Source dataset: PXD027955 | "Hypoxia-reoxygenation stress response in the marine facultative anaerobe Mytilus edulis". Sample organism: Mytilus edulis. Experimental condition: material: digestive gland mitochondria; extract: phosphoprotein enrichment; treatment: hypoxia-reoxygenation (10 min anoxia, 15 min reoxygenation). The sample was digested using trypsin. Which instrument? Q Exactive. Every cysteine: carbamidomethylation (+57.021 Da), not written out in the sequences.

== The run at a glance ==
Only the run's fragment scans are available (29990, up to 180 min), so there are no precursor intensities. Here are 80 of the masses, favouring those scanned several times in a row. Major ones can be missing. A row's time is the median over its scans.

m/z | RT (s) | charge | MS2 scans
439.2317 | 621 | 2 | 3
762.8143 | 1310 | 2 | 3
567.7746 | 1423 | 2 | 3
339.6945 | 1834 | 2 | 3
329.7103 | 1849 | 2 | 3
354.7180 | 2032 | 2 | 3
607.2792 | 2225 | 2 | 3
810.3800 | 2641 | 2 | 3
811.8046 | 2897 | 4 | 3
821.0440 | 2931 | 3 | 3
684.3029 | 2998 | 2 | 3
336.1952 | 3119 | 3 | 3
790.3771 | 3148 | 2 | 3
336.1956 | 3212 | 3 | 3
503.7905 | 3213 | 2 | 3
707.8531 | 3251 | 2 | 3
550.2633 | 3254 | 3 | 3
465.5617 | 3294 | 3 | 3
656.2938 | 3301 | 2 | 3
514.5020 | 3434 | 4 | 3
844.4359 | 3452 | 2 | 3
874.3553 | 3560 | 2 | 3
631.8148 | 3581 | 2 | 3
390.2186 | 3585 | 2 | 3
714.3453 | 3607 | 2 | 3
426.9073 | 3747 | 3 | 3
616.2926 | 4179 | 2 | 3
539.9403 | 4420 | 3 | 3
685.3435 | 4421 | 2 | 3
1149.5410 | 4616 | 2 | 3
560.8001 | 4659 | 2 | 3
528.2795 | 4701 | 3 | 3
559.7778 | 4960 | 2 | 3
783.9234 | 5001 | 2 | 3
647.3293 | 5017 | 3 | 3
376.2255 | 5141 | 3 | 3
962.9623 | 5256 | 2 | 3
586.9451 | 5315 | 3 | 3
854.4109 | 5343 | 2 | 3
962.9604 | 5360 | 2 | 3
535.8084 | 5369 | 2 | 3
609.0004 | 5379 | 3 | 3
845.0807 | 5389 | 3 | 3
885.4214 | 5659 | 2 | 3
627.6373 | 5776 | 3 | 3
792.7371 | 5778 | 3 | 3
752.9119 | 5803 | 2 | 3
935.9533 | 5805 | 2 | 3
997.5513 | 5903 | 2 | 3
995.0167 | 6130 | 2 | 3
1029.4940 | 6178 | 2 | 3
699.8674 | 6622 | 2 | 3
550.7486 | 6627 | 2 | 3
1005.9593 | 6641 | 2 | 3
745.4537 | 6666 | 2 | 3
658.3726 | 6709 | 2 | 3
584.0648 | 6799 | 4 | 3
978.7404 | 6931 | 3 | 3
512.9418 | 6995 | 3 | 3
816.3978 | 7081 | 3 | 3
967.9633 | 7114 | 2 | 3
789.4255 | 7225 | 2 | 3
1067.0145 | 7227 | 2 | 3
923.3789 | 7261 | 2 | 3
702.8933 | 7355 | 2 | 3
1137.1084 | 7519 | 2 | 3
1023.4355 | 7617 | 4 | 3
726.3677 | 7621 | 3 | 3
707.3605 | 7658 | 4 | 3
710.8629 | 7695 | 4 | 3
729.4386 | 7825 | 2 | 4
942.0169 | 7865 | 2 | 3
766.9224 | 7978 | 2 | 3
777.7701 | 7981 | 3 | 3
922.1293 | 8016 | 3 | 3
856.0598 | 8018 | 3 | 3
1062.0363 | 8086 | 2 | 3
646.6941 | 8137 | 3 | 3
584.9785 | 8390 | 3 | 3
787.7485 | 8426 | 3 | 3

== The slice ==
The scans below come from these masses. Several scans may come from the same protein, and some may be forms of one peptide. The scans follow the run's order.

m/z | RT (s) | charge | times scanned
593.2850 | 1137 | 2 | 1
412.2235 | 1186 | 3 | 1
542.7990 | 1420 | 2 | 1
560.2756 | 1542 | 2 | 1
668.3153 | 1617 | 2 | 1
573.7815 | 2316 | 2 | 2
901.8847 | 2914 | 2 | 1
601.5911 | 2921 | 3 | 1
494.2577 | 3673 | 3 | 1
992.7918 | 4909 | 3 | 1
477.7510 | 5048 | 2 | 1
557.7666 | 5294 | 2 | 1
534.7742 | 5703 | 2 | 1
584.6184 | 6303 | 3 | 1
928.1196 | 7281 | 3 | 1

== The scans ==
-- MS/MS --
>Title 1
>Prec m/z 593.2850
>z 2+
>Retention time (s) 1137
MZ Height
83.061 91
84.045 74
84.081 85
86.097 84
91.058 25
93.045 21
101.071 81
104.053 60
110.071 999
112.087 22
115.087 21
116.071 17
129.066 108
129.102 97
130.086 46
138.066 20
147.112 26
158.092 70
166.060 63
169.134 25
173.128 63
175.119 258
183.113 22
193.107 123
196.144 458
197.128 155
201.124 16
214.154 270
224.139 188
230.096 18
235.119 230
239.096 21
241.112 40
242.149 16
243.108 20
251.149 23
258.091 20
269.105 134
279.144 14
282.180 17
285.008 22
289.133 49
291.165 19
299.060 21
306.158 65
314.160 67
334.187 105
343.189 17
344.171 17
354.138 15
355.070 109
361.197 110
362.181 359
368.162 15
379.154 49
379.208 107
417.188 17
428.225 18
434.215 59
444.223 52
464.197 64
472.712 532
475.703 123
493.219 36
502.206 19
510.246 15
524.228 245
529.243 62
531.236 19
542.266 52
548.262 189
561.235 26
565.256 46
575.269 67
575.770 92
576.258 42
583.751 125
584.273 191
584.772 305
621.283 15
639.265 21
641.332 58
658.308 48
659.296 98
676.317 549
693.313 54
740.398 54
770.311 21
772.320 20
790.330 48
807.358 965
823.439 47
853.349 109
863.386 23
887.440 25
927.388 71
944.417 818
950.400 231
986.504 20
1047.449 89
Ions assigned:
y(1) +R	175.119
y(2) +M	306.158
y(3) +Q	434.215
y(4) +N	548.262
y(5) +Q	676.317
y(6) +M	807.358
y(7) +H	944.417
y(7)++	472.712
b(2) +QI	242.149
b(3) +H	379.208
b(4) +M	510.246
y(1)-NH3	158.092
y(2)-NH3	289.133
y(3)-NH3	417.188
y(4)-NH3	531.236
y(5)-NH3	659.296
y(6)-NH3	790.330
y(7)-NH3	927.388
y(7)-NH3++	464.197
b(2)-H2O	224.139
b(3)-H2O	361.197
b(3)-NH3	362.181
b(4)-NH3	493.219
b(5)-NH3	621.283
b(6)-NH3++	368.162
b(7)-NH3	863.386
a(1)	101.071
a(2)	214.154
precursor-H2O++	584.273
precursor-NH3++	584.772
internal HM-CO	241.112
internal QN	243.108
internal IH	251.149
internal HM	269.105
internal MQNQ	502.206
imm Q-NH3	84.045
imm L/I	86.097
imm M	104.053
imm H	110.071
imm R-NH3	112.087
Match: QIHMQNQMR
Reliability: firm, 99%

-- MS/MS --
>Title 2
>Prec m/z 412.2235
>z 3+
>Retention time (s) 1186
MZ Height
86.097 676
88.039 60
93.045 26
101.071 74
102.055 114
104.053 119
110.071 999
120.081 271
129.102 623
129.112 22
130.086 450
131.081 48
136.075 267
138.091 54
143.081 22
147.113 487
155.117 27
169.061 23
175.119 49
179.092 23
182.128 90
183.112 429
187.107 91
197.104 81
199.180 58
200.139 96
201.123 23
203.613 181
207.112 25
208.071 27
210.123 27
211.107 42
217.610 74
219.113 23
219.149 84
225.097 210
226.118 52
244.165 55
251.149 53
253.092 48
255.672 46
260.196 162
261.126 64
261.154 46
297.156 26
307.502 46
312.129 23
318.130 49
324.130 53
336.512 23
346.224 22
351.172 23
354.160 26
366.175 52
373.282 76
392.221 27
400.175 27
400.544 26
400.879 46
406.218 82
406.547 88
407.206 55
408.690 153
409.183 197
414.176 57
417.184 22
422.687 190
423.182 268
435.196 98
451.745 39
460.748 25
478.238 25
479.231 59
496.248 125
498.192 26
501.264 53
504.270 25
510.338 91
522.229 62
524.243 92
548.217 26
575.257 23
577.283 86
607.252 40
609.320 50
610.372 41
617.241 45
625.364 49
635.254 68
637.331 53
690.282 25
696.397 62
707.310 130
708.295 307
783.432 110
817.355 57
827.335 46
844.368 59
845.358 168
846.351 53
Ions assigned:
y(1) +K	147.113
y(2) +L	260.196
y(3) +L	373.282
y(4) +H	510.338
y(4)++	255.672
y(5) +D	625.364
y(6) +A	696.397
y(7) +S	783.432
y(7)++	392.221
y(8)++ +H	460.748
y(8)+++	307.502
y(9)++ +S	504.270
y(9)+++	336.512
y(1)-H2O	129.102
y(1)-NH3	130.086
y(8)-H2O++	451.745
b(2)-H2O	210.123
b(2)-NH3	211.107
b(3)-H2O	297.156
b(4)-NH3	435.196
b(4)-H2O++	217.610
b(5)-NH3	522.229
b(5)-H2O++	261.126
b(7)-H2O	707.310
b(7)-NH3	708.295
b(7)-H2O++	354.160
b(8)-H2O	844.368
b(8)-NH3	845.358
b(8)-H2O++	422.687
b(8)-NH3++	423.182
b(9)-H2O++	479.231
a(1)	101.071
a(2)	200.139
precursor-H2O+++	406.218
precursor-NH3+++	406.547
internal VS	187.107
internal SH-CO	197.104
internal SH	225.097
internal HL	251.149
internal DH	253.092
internal SHS	312.129
internal ADH	324.130
internal DHL	366.175
imm L/I	86.097
imm D	88.039
imm H	110.071
Match: QVSHSADHLLK
Reliability: firm, 99%

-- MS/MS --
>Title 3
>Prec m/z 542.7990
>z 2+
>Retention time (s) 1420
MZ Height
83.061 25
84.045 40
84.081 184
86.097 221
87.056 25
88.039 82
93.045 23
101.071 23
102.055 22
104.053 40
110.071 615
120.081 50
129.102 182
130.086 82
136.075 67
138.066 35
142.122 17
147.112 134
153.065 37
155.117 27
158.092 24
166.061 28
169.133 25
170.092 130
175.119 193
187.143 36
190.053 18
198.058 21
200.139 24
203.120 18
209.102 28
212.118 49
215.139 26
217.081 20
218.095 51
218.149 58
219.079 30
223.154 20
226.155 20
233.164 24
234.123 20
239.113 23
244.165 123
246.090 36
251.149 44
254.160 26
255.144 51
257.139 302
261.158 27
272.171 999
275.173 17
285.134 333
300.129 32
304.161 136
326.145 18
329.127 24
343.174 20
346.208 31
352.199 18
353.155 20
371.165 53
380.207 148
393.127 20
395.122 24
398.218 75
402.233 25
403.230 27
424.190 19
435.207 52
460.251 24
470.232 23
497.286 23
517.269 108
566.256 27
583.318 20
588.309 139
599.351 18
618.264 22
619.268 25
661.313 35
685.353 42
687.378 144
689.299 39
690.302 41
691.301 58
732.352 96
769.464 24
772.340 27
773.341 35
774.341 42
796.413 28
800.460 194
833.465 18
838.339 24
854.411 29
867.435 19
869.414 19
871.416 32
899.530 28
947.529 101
Ions assigned:
y(1) +K	147.112
y(2) +A	218.149
y(4) +GA	346.208
y(5) +G	403.230
y(6) +G	460.251
y(7) +G	517.269
y(8) +A	588.309
y(9) +V	687.378
y(10) +I	800.460
y(11) +F	947.529
b(2) +HF	285.134
b(3) +I	398.218
b(4) +V	497.286
b(9)	796.413
y(1)-H2O	129.102
y(1)-NH3	130.086
y(2)-H2O	200.139
b(3)-H2O	380.207
a(2)	257.139
internal FI-CO	233.164
internal FI	261.158
imm K-NH3	84.081
imm L/I	86.097
imm H	110.071
imm F	120.081
Match: HFIVAGGGGAAK
Reliability: firm, 99%

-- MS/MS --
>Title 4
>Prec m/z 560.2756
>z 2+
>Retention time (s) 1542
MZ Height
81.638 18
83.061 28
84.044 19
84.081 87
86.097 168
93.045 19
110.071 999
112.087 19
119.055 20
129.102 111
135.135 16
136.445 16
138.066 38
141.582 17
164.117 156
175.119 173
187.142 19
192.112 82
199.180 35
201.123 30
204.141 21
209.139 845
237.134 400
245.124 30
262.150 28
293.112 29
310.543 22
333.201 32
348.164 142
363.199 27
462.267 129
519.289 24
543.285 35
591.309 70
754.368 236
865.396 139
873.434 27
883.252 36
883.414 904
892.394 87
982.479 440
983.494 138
Ions assigned:
y(1) +R	175.119
y(2) +S	262.150
y(3) +T	363.199
y(4) +V	462.267
y(5) +E	591.309
y(6) +Y	754.368
y(7) +E	883.414
y(8) +V	982.479
b(2) +HV	237.134
y(2)-NH3	245.124
y(7)-H2O	865.396
b(3)-H2O	348.164
a(2)	209.139
internal VT	201.123
internal EY	293.112
imm E-H2O	84.044
imm H	110.071
imm R-NH3	112.087
Match: HVEYEVTSR
Reliability: firm, 99%

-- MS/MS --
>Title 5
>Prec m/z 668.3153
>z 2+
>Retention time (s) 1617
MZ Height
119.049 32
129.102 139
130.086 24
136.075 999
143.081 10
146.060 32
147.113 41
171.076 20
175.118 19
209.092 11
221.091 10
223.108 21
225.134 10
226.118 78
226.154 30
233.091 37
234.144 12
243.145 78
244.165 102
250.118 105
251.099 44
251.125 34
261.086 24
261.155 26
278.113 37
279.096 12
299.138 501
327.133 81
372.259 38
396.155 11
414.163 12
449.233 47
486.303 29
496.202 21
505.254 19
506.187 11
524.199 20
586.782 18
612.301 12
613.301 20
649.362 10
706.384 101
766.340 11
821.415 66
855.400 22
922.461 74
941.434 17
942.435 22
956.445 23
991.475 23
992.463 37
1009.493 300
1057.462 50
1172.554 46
Ions assigned:
y(1) +K	147.113
y(2) +P	244.165
y(3) +K	372.259
y(4) +N	486.303
y(5) +Y	649.362
y(6) +G	706.384
y(7) +D	821.415
y(8) +T	922.461
y(9) +S	1009.493
y(9)++	505.254
y(10) +Y	1172.554
y(10)++	586.782
b(2) +YY	327.133
b(3) +S	414.163
y(1)-H2O	129.102
y(1)-NH3	130.086
y(2)-H2O	226.154
y(9)-H2O	991.475
y(9)-NH3	992.463
b(3)-H2O	396.155
a(2)	299.138
internal GY	221.091
internal NK	243.145
internal YN-CO	250.118
internal YN	278.113
imm Y	136.075
Match: YYSTDGYNKPK
Reliability: firm, 99%

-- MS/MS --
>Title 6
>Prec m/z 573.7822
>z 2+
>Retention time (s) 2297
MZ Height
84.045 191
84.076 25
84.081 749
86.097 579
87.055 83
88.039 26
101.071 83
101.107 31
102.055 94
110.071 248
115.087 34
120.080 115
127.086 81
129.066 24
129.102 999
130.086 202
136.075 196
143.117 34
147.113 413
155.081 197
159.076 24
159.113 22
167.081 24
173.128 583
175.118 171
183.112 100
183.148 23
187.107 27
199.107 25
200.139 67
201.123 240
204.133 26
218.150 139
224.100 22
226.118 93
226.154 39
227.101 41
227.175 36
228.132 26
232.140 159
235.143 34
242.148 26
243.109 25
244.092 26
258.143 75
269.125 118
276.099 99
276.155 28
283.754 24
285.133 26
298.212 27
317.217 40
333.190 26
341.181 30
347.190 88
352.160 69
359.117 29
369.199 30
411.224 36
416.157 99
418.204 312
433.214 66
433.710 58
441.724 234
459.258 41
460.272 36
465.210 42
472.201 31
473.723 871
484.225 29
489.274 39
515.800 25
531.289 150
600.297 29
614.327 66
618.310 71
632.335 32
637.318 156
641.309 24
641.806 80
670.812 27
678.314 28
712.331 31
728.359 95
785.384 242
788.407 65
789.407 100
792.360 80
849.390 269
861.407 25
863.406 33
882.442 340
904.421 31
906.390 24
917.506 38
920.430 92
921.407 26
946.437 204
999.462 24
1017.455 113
Ions assigned:
y(1) +R	175.118
y(2) +G	232.140
y(4) +GE	418.204
y(5) +I	531.289
y(7) +NM(ox)	792.360
y(8) +G	849.390
y(9) +P	946.437
y(9)++	473.723
b(2) +SI	201.123
y(6)-CH4SO	614.327
y(8)-CH4SO	785.384
y(9)-CH4SO	882.442
y(9)-CH4SO++	441.724
y(9)-NH3++	465.210
b(2)-H2O	183.112
b(7)-NH3	712.331
a(2)	173.128
internal GEG	244.092
internal PGN	269.125
internal PGNM(ox)	416.157
imm E-H2O	84.045
imm L/I	86.097
imm N	87.055
imm E	102.055
Match: SIPGNM(ox)IGEGR
Reliability: firm, 99%

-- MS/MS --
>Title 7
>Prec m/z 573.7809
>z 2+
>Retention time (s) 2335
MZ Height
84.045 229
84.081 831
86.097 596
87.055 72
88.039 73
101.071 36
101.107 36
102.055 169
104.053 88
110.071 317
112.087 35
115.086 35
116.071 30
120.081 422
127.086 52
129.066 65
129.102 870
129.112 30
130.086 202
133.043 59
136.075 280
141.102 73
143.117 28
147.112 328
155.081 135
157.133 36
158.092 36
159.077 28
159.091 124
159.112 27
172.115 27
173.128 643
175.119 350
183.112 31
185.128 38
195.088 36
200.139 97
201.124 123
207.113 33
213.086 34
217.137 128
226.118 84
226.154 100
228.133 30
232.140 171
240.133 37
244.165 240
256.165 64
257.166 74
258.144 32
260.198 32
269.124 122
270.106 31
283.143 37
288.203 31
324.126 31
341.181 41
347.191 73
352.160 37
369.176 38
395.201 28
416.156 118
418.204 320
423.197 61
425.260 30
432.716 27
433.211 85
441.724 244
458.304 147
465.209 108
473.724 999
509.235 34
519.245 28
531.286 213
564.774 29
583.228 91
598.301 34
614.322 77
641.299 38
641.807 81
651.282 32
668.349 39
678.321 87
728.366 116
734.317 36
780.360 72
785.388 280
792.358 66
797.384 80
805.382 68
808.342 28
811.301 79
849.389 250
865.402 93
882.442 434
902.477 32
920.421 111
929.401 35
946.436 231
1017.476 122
Same precursor as scan 6. Recurring here: that scan's y(1), y(2), y(4), y(5), y(7), y(8), y(9) and y(9)++.
Ions assigned:
y(1) +R	175.119
y(2) +G	232.140
y(4) +GE	418.204
y(5) +I	531.286
y(6) +M(ox)	678.321
y(7) +N	792.358
y(8) +G	849.389
y(9) +P	946.436
y(9)++	473.724
b(2) +SI	201.124
y(1)-NH3	158.092
y(6)-CH4SO	614.322
y(7)-CH4SO	728.366
y(8)-CH4SO	785.388
y(9)-CH4SO	882.442
y(9)-CH4SO++	441.724
y(9)-NH3++	465.209
b(2)-H2O	183.112
a(2)	173.128
precursor-H2O++	564.774
internal PGN	269.124
internal PGNM(ox)	416.156
imm E-H2O	84.045
imm L/I	86.097
imm N	87.055
imm E	102.055
imm M	104.053
imm R-NH3	112.087
imm R	129.112
Match: SIPGNM(ox)IGEGR
Reliability: firm, 99%

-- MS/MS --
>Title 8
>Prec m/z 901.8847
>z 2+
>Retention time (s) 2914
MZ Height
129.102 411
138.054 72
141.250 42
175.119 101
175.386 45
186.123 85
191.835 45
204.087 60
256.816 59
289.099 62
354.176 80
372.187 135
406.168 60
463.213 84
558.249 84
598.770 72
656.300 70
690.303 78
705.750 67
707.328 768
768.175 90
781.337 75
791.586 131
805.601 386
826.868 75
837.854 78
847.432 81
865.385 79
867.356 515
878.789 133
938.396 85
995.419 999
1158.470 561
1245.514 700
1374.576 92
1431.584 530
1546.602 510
Ions assigned:
y(1) +R	175.119
y(3) +CQ	463.213
y(5) +PF	707.328
y(6) +C	867.356
y(7) +A	938.396
y(8) +G	995.419
y(9) +Y	1158.470
y(10) +S	1245.514
y(12) +GE	1431.584
y(13) +D	1546.602
y(14)++ +K	837.854
b(4)	372.187
b(6) +GE	558.249
y(5)-NH3	690.303
b(4)-H2O	354.176
internal GK	186.123
internal CQ	289.099
Match: AGKDGESYGACPFCQR
Reliability: firm, 99%

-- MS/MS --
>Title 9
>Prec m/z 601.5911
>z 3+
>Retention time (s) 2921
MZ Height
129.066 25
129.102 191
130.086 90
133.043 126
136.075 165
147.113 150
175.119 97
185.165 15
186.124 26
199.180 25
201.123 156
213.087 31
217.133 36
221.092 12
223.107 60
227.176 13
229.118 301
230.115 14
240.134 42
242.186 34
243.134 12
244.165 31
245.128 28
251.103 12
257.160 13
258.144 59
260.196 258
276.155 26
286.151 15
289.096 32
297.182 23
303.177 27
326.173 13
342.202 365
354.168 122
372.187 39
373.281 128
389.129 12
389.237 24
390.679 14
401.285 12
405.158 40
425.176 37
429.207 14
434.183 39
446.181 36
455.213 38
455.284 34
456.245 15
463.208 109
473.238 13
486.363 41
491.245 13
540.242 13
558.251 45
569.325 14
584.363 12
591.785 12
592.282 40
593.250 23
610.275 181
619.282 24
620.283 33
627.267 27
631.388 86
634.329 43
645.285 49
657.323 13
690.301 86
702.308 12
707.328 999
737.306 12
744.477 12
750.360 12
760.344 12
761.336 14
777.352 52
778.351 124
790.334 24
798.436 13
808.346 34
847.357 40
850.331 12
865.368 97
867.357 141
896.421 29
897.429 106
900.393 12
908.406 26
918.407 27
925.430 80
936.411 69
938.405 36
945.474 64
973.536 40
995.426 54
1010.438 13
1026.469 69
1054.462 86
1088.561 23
The same neutral mass as scan 8, at another charge and at about the same time. Recurring here: scan 8's b(4), b(6), y(1), y(3), y(5), y(6), y(7) and y(8).
Ions assigned:
y(1) +R	175.119
y(2) +Q	303.177
y(3) +C	463.208
y(4) +F	610.275
y(5) +P	707.328
y(5)++	354.168
y(6) +C	867.357
y(6)++	434.183
y(7) +A	938.405
y(8) +G	995.426
b(2) +AG	129.066
b(3) +K	257.160
b(4) +D	372.187
b(5) +G	429.207
b(6) +E	558.251
b(7) +S	645.285
b(8) +Y	808.346
b(9) +G	865.368
b(10) +A	936.411
y(2)-NH3	286.151
y(3)-NH3	446.181
y(4)-NH3	593.250
y(5)-NH3	690.301
y(6)-NH3	850.331
b(3)-NH3	240.134
b(6)-H2O	540.242
b(7)-H2O	627.267
b(8)-H2O	790.334
b(9)-H2O	847.357
a(10)	908.406
internal GK	186.124
internal PF-CO	217.133
internal YG	221.092
internal SY-CO	223.107
internal PF	245.128
internal SY	251.103
internal CQ	289.096
internal DGES	389.129
internal CPF	405.158
imm C(cam)	133.043
imm Y	136.075
Match: AGKDGESYGACPFCQR
Reliability: firm, 99%

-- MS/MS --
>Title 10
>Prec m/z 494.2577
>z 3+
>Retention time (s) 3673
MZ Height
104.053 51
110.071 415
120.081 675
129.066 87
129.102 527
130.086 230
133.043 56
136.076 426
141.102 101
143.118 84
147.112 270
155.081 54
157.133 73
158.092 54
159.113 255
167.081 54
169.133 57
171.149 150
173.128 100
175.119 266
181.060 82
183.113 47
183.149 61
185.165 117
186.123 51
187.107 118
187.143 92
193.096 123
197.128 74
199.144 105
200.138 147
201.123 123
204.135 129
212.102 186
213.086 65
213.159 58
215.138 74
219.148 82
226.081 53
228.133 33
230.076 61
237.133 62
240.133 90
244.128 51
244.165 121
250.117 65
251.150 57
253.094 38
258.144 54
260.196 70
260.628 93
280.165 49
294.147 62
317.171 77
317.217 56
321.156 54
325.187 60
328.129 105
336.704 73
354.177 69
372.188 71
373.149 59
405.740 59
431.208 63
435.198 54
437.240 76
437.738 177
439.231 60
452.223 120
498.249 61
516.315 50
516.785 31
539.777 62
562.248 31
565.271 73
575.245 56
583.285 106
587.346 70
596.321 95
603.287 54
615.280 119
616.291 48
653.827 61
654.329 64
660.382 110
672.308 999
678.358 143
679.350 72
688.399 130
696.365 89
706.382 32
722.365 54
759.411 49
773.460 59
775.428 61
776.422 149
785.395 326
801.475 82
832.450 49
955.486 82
Ions assigned:
y(1) +R	175.119
y(3) +NY	452.223
y(4) +Y	615.280
y(5) +G	672.308
y(6) +L	785.395
b(2) +EK	258.144
b(3) +N	372.188
b(5) +PN	583.285
b(6) +I	696.365
b(11)++	653.827
y(1)-NH3	158.092
y(2)-NH3	321.156
y(3)-NH3	435.198
y(8)-NH3++	498.249
b(2)-H2O	240.133
b(3)-H2O	354.177
b(5)-H2O	565.271
b(6)-H2O	678.358
b(6)-NH3	679.350
internal PNI	325.187
internal NPNI	439.231
imm Y	136.076
b(11)++ isotope	654.329
Match: EKNPNILGYNYR
Reliability: firm, 99%

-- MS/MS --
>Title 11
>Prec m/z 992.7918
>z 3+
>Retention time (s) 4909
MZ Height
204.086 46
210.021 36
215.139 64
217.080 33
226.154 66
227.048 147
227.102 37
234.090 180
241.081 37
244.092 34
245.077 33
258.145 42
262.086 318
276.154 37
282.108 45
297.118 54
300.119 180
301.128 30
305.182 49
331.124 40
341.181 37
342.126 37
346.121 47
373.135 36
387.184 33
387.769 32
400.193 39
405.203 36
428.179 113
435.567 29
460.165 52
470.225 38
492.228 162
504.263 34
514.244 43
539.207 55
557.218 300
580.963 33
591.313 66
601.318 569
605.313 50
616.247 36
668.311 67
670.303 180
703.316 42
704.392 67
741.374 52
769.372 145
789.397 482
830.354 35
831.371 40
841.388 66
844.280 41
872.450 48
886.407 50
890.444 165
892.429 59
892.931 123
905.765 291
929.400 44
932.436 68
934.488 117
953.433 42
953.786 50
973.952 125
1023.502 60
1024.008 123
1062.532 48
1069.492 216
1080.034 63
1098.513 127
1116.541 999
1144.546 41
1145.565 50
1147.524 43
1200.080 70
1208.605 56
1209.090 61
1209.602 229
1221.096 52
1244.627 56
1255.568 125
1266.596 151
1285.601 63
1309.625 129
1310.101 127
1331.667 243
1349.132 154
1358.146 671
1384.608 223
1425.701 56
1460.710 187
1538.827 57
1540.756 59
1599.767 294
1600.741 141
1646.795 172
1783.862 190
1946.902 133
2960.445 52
Ions assigned:
y(2) +EK	276.154
y(3) +E	405.203
y(4) +S	492.228
y(5) +L	605.313
y(7) +PS	789.397
y(8) +T	890.444
y(10) +PE	1116.541
y(11) +K	1244.627
y(12) +S	1331.667
y(13) +E	1460.710
y(14) +W	1646.795
y(15) +H	1783.862
y(15)++	892.429
y(16) +Y	1946.902
y(16)++	973.952
y(17)++ +V	1023.502
y(18)++ +I	1080.034
y(19)++ +E	1144.546
y(20)++ +Q	1208.605
y(22)++ +SD	1309.625
y(23)++ +P	1358.146
y(23)+++	905.765
b(2) +TC	262.086
y(2)-H2O	258.145
y(3)-H2O	387.184
y(8)-H2O	872.450
y(10)-H2O	1098.513
y(20)-NH3++	1200.080
y(23)-H2O++	1349.132
a(2)	234.090
internal ES	217.080
internal KP	226.154
internal PE	227.102
internal DQ	244.092
internal PSD-H2O	282.108
internal PSD	300.119
internal YH	301.128
internal SDQ	331.124
internal SEE	346.121
internal DQE	373.135
internal PSDQ	428.179
internal SDQE	460.165
internal PSDQE	557.218
internal YHWE	616.247
internal PSDQEI	670.303
y(15)++ isotope	892.931
y(17)++ isotope	1024.008
Match: TCPSDQEIVYHWESKPETPSLSEEK
Reliability: firm, 99%

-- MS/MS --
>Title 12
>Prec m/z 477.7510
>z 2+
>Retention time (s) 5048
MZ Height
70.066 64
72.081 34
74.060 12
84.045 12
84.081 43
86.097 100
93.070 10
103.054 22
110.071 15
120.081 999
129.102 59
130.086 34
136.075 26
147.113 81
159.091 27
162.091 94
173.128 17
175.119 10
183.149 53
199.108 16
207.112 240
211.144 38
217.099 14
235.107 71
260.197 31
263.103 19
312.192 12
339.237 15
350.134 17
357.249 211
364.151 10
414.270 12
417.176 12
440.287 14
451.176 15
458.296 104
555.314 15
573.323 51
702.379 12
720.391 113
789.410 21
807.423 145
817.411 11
Ions assigned:
y(1) +K	147.113
y(2) +I	260.197
y(3) +P	357.249
y(4) +T	458.296
y(5) +D	573.323
y(6) +F	720.391
y(7) +S	807.423
b(2) +FS	235.107
y(1)-H2O	129.102
y(1)-NH3	130.086
y(3)-H2O	339.237
y(4)-H2O	440.287
y(5)-H2O	555.314
y(6)-H2O	702.379
y(7)-H2O	789.410
b(2)-H2O	217.099
a(2)	207.112
internal PI-CO	183.149
internal TP	199.108
internal PI	211.144
internal FD	263.103
internal TPI	312.192
internal SFD	350.134
internal FDT	364.151
imm P	70.066
imm T	74.060
imm K-NH3	84.081
imm L/I	86.097
imm F	120.081
Match: FSFDTPIK
Reliability: firm, 99%

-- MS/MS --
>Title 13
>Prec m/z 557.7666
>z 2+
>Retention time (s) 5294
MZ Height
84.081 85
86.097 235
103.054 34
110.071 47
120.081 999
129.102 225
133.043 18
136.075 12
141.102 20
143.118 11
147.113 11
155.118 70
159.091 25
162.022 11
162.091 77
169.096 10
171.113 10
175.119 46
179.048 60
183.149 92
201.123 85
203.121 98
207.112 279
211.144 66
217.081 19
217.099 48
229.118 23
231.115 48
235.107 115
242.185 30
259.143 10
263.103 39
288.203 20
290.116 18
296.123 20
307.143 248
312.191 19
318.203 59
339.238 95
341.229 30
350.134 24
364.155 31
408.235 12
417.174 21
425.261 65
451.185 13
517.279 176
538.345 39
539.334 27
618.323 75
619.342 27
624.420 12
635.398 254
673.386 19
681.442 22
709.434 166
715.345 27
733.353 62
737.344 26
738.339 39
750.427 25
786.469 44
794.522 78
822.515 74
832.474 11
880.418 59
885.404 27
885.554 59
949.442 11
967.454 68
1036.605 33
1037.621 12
Relative to scan 12, the neutral mass is about 160.03 Da heavier. The peaks in common include scan 12's b(2). Shifted by that mass: that scan's y(1) to 307.143 (y(2) here), y(3) to 517.279 (y(4) here), y(4) to 618.323 (y(5) here), y(5) to 733.353 (y(6) here), y(6) to 880.418 (y(7) here).
Ions assigned:
y(1) +C	179.048
y(2) +K	307.143
y(4) +PI	517.279
y(4)++	259.143
y(5) +T	618.323
y(6) +D	733.353
y(7) +F	880.418
y(8) +S	967.454
b(2) +FS	235.107
y(2)-NH3	290.116
y(6)-H2O	715.345
y(8)-H2O	949.442
b(2)-H2O	217.099
a(2)	207.112
internal PI-CO	183.149
internal PI	211.144
internal DT	217.081
internal IK	242.185
internal FD	263.103
internal TPI	312.191
internal PIK	339.238
internal SFD	350.134
imm K-NH3	84.081
imm L/I	86.097
imm F	120.081
imm C(cam)	133.043
Match: FSFDTPIKC
Reliability: firm, 99%

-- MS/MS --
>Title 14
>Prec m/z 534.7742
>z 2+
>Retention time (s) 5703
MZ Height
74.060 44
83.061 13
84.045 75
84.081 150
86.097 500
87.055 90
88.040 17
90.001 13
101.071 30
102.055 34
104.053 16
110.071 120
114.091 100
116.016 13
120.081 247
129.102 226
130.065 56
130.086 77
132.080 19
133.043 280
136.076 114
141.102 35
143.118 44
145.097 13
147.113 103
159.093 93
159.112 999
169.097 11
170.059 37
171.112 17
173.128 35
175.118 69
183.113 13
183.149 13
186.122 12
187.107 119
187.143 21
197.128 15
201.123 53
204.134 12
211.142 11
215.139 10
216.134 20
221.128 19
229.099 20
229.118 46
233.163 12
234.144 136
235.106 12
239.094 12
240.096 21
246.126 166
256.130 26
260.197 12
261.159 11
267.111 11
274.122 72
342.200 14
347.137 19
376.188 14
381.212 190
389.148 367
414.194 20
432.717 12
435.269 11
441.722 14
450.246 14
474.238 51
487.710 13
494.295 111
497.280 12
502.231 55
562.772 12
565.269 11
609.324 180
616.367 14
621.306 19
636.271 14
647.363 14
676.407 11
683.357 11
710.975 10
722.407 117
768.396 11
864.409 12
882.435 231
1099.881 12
Ions assigned:
y(1) +K	147.113
y(2) +S	234.144
y(3) +F	381.212
y(4) +I	494.295
y(5) +D	609.324
y(6) +L	722.407
y(7) +C	882.435
y(7)++	441.722
b(2) +SV	187.107
b(3) +C	347.137
y(1)-H2O	129.102
y(1)-NH3	130.086
y(2)-H2O	216.134
y(7)-H2O++	432.717
b(2)-H2O	169.097
a(2)	159.112
internal LD-CO	201.123
internal LD	229.118
internal IF-CO	233.163
internal FS	235.106
internal CL-CO	246.126
internal IF	261.159
internal CL	274.122
internal LDI	342.200
internal DIF	376.188
internal CLD	389.148
internal CLDI	502.231
imm K-NH3	84.081
imm L/I	86.097
imm D	88.040
imm F	120.081
imm C(cam)	133.043
Match: SVCLDIFSK
Reliability: firm, 99%

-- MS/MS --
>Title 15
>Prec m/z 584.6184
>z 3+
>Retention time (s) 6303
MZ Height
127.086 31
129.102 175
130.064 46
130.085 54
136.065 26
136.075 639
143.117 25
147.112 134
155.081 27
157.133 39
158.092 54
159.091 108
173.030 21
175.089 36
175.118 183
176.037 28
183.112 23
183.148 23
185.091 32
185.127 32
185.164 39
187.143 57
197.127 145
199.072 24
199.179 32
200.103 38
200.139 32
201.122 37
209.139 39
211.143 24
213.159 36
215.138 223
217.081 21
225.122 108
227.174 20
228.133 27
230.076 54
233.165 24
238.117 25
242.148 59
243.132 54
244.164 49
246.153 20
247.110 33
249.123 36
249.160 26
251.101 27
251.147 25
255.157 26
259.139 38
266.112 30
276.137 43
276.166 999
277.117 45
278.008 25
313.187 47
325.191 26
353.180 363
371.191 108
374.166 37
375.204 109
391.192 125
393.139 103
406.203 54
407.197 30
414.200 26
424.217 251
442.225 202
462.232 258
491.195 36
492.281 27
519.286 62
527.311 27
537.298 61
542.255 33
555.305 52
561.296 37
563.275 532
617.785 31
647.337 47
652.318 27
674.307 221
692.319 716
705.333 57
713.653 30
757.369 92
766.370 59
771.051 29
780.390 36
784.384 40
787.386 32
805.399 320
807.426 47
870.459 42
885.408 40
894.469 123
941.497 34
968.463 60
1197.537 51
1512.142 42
Ions assigned:
y(1) +R	175.118
y(2) +T	276.166
y(3) +D	391.192
y(4) +A	462.232
y(5) +T	563.275
y(6) +E	692.319
y(7) +L	805.399
y(8) +Y	968.463
y(9)++ +D	542.255
y(10) +N	1197.537
b(2) +EL	243.132
b(3) +Q	371.191
b(4) +A	442.225
b(5) +I	555.305
b(7) +ND	784.384
y(1)-NH3	158.092
y(2)-NH3	259.139
y(3)-NH3	374.166
y(6)-H2O	674.307
y(7)-H2O	787.386
b(2)-H2O	225.122
b(3)-H2O	353.180
b(4)-H2O	424.217
b(5)-H2O	537.298
b(6)-NH3	652.318
b(7)-H2O	766.370
a(2)	215.138
internal AI-CO	157.133
internal AI	185.127
internal DT-H2O	199.072
internal QA	200.103
internal IN-CO	200.139
internal DT	217.081
internal IN	228.133
internal ND	230.076
internal LQ	242.148
internal LQA	313.187
internal NDY	393.139
imm Y	136.075
Match: ELQAINDYLETADTR
Reliability: firm, 99%

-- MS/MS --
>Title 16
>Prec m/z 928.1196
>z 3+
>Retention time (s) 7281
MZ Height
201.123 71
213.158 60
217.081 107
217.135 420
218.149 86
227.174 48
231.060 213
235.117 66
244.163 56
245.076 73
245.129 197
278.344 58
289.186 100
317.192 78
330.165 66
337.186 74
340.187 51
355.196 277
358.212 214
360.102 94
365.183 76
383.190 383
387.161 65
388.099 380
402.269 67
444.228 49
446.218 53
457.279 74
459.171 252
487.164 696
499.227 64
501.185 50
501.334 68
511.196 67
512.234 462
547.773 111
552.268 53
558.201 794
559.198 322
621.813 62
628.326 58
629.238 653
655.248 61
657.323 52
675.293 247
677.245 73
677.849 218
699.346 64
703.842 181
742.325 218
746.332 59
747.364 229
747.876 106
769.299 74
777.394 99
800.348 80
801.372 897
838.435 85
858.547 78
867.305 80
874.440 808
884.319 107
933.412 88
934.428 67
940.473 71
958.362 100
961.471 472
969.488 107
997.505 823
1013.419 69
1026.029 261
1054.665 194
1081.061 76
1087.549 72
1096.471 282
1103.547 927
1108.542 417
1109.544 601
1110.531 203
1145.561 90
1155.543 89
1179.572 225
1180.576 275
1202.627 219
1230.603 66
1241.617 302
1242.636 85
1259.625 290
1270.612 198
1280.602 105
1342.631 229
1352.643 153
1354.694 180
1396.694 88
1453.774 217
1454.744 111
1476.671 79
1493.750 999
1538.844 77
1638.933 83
Ions assigned:
y(3) +AAR	317.192
y(10)	1103.547
y(11) +V	1202.627
y(12) +G	1259.625
y(13) +H	1396.694
y(14) +P	1493.750
y(17)++ +LCI	940.473
b(2) +IM	245.129
y(8)-H2O++	444.228
y(12)-H2O	1241.617
y(12)-NH3++	621.813
y(21)-NH3++	1145.561
a(2)	217.135
Match: IMDDEQGLLCIPHGVPTMQSIEAAR isolated at M+1
Reliability: good, 90%

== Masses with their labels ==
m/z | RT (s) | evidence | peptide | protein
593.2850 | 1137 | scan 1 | QIHMQNQMR | Plasminogen receptor (KT) (A0A8S3QFW2)
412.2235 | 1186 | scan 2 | QVSHSADHLLK | CLIC2 (A0A8S3T1F6)
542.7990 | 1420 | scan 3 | HFIVAGGGGAAK | PREB (A0A8S3QFF7)
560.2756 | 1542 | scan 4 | HVEYEVTSR | SNX8 (A0A8S3VHE9)
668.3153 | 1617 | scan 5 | YYSTDGYNKPK | CLIC2 (A0A8S3T1F6)
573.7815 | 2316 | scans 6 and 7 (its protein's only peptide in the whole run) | SIPGNM(ox)IGEGR | Peroxiredoxin-like 2A (A0A8S3U1M0) (rests on one peptide)
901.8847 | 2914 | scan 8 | AGKDGESYGACPFCQR | CLIC2 (A0A8S3T1F6)
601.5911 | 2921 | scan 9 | AGKDGESYGACPFCQR | CLIC2 (A0A8S3T1F6)
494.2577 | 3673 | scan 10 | EKNPNILGYNYR | SNX8 (A0A8S3VHE9)
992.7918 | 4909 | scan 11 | TCPSDQEIVYHWESKPETPSLSEEK | CLIC2 (A0A8S3T1F6)
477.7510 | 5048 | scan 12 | FSFDTPIK | CLIC2 (A0A8S3T1F6)
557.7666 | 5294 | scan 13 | FSFDTPIKC | CLIC2 (A0A8S3T1F6)
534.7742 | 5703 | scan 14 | SVCLDIFSK | CLIC2 (A0A8S3T1F6)
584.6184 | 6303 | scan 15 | ELQAINDYLETADTR | CLIC2 (A0A8S3T1F6)
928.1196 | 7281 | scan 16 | IMDDEQGLLCIPHGVPTMQSIEAAR isolated at M+1 | Plasminogen receptor (KT) (A0A8S3QFW2)

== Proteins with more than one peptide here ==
- Scans 1 and 16: 2 peptides of Plasminogen receptor (KT) (MEDL_8679, A0A8S3QFW2). These scans cover residues 31-39 and 113-137 of its 153 residues.
- Scans 2, 5, 8, 9, 11, 12, 13, 14 and 15: 8 peptides of CLIC2 (MEDL_40750, A0A8S3T1F6). These scans cover residues 19-34, 107-115, 122-147, 203-227 and 230-249 of its 249 residues.
- Scans 4 and 10: 2 peptides of SNX8 (MEDL_64588, A0A8S3VHE9). These scans cover residues 119-130 and 153-161 of its 171 residues.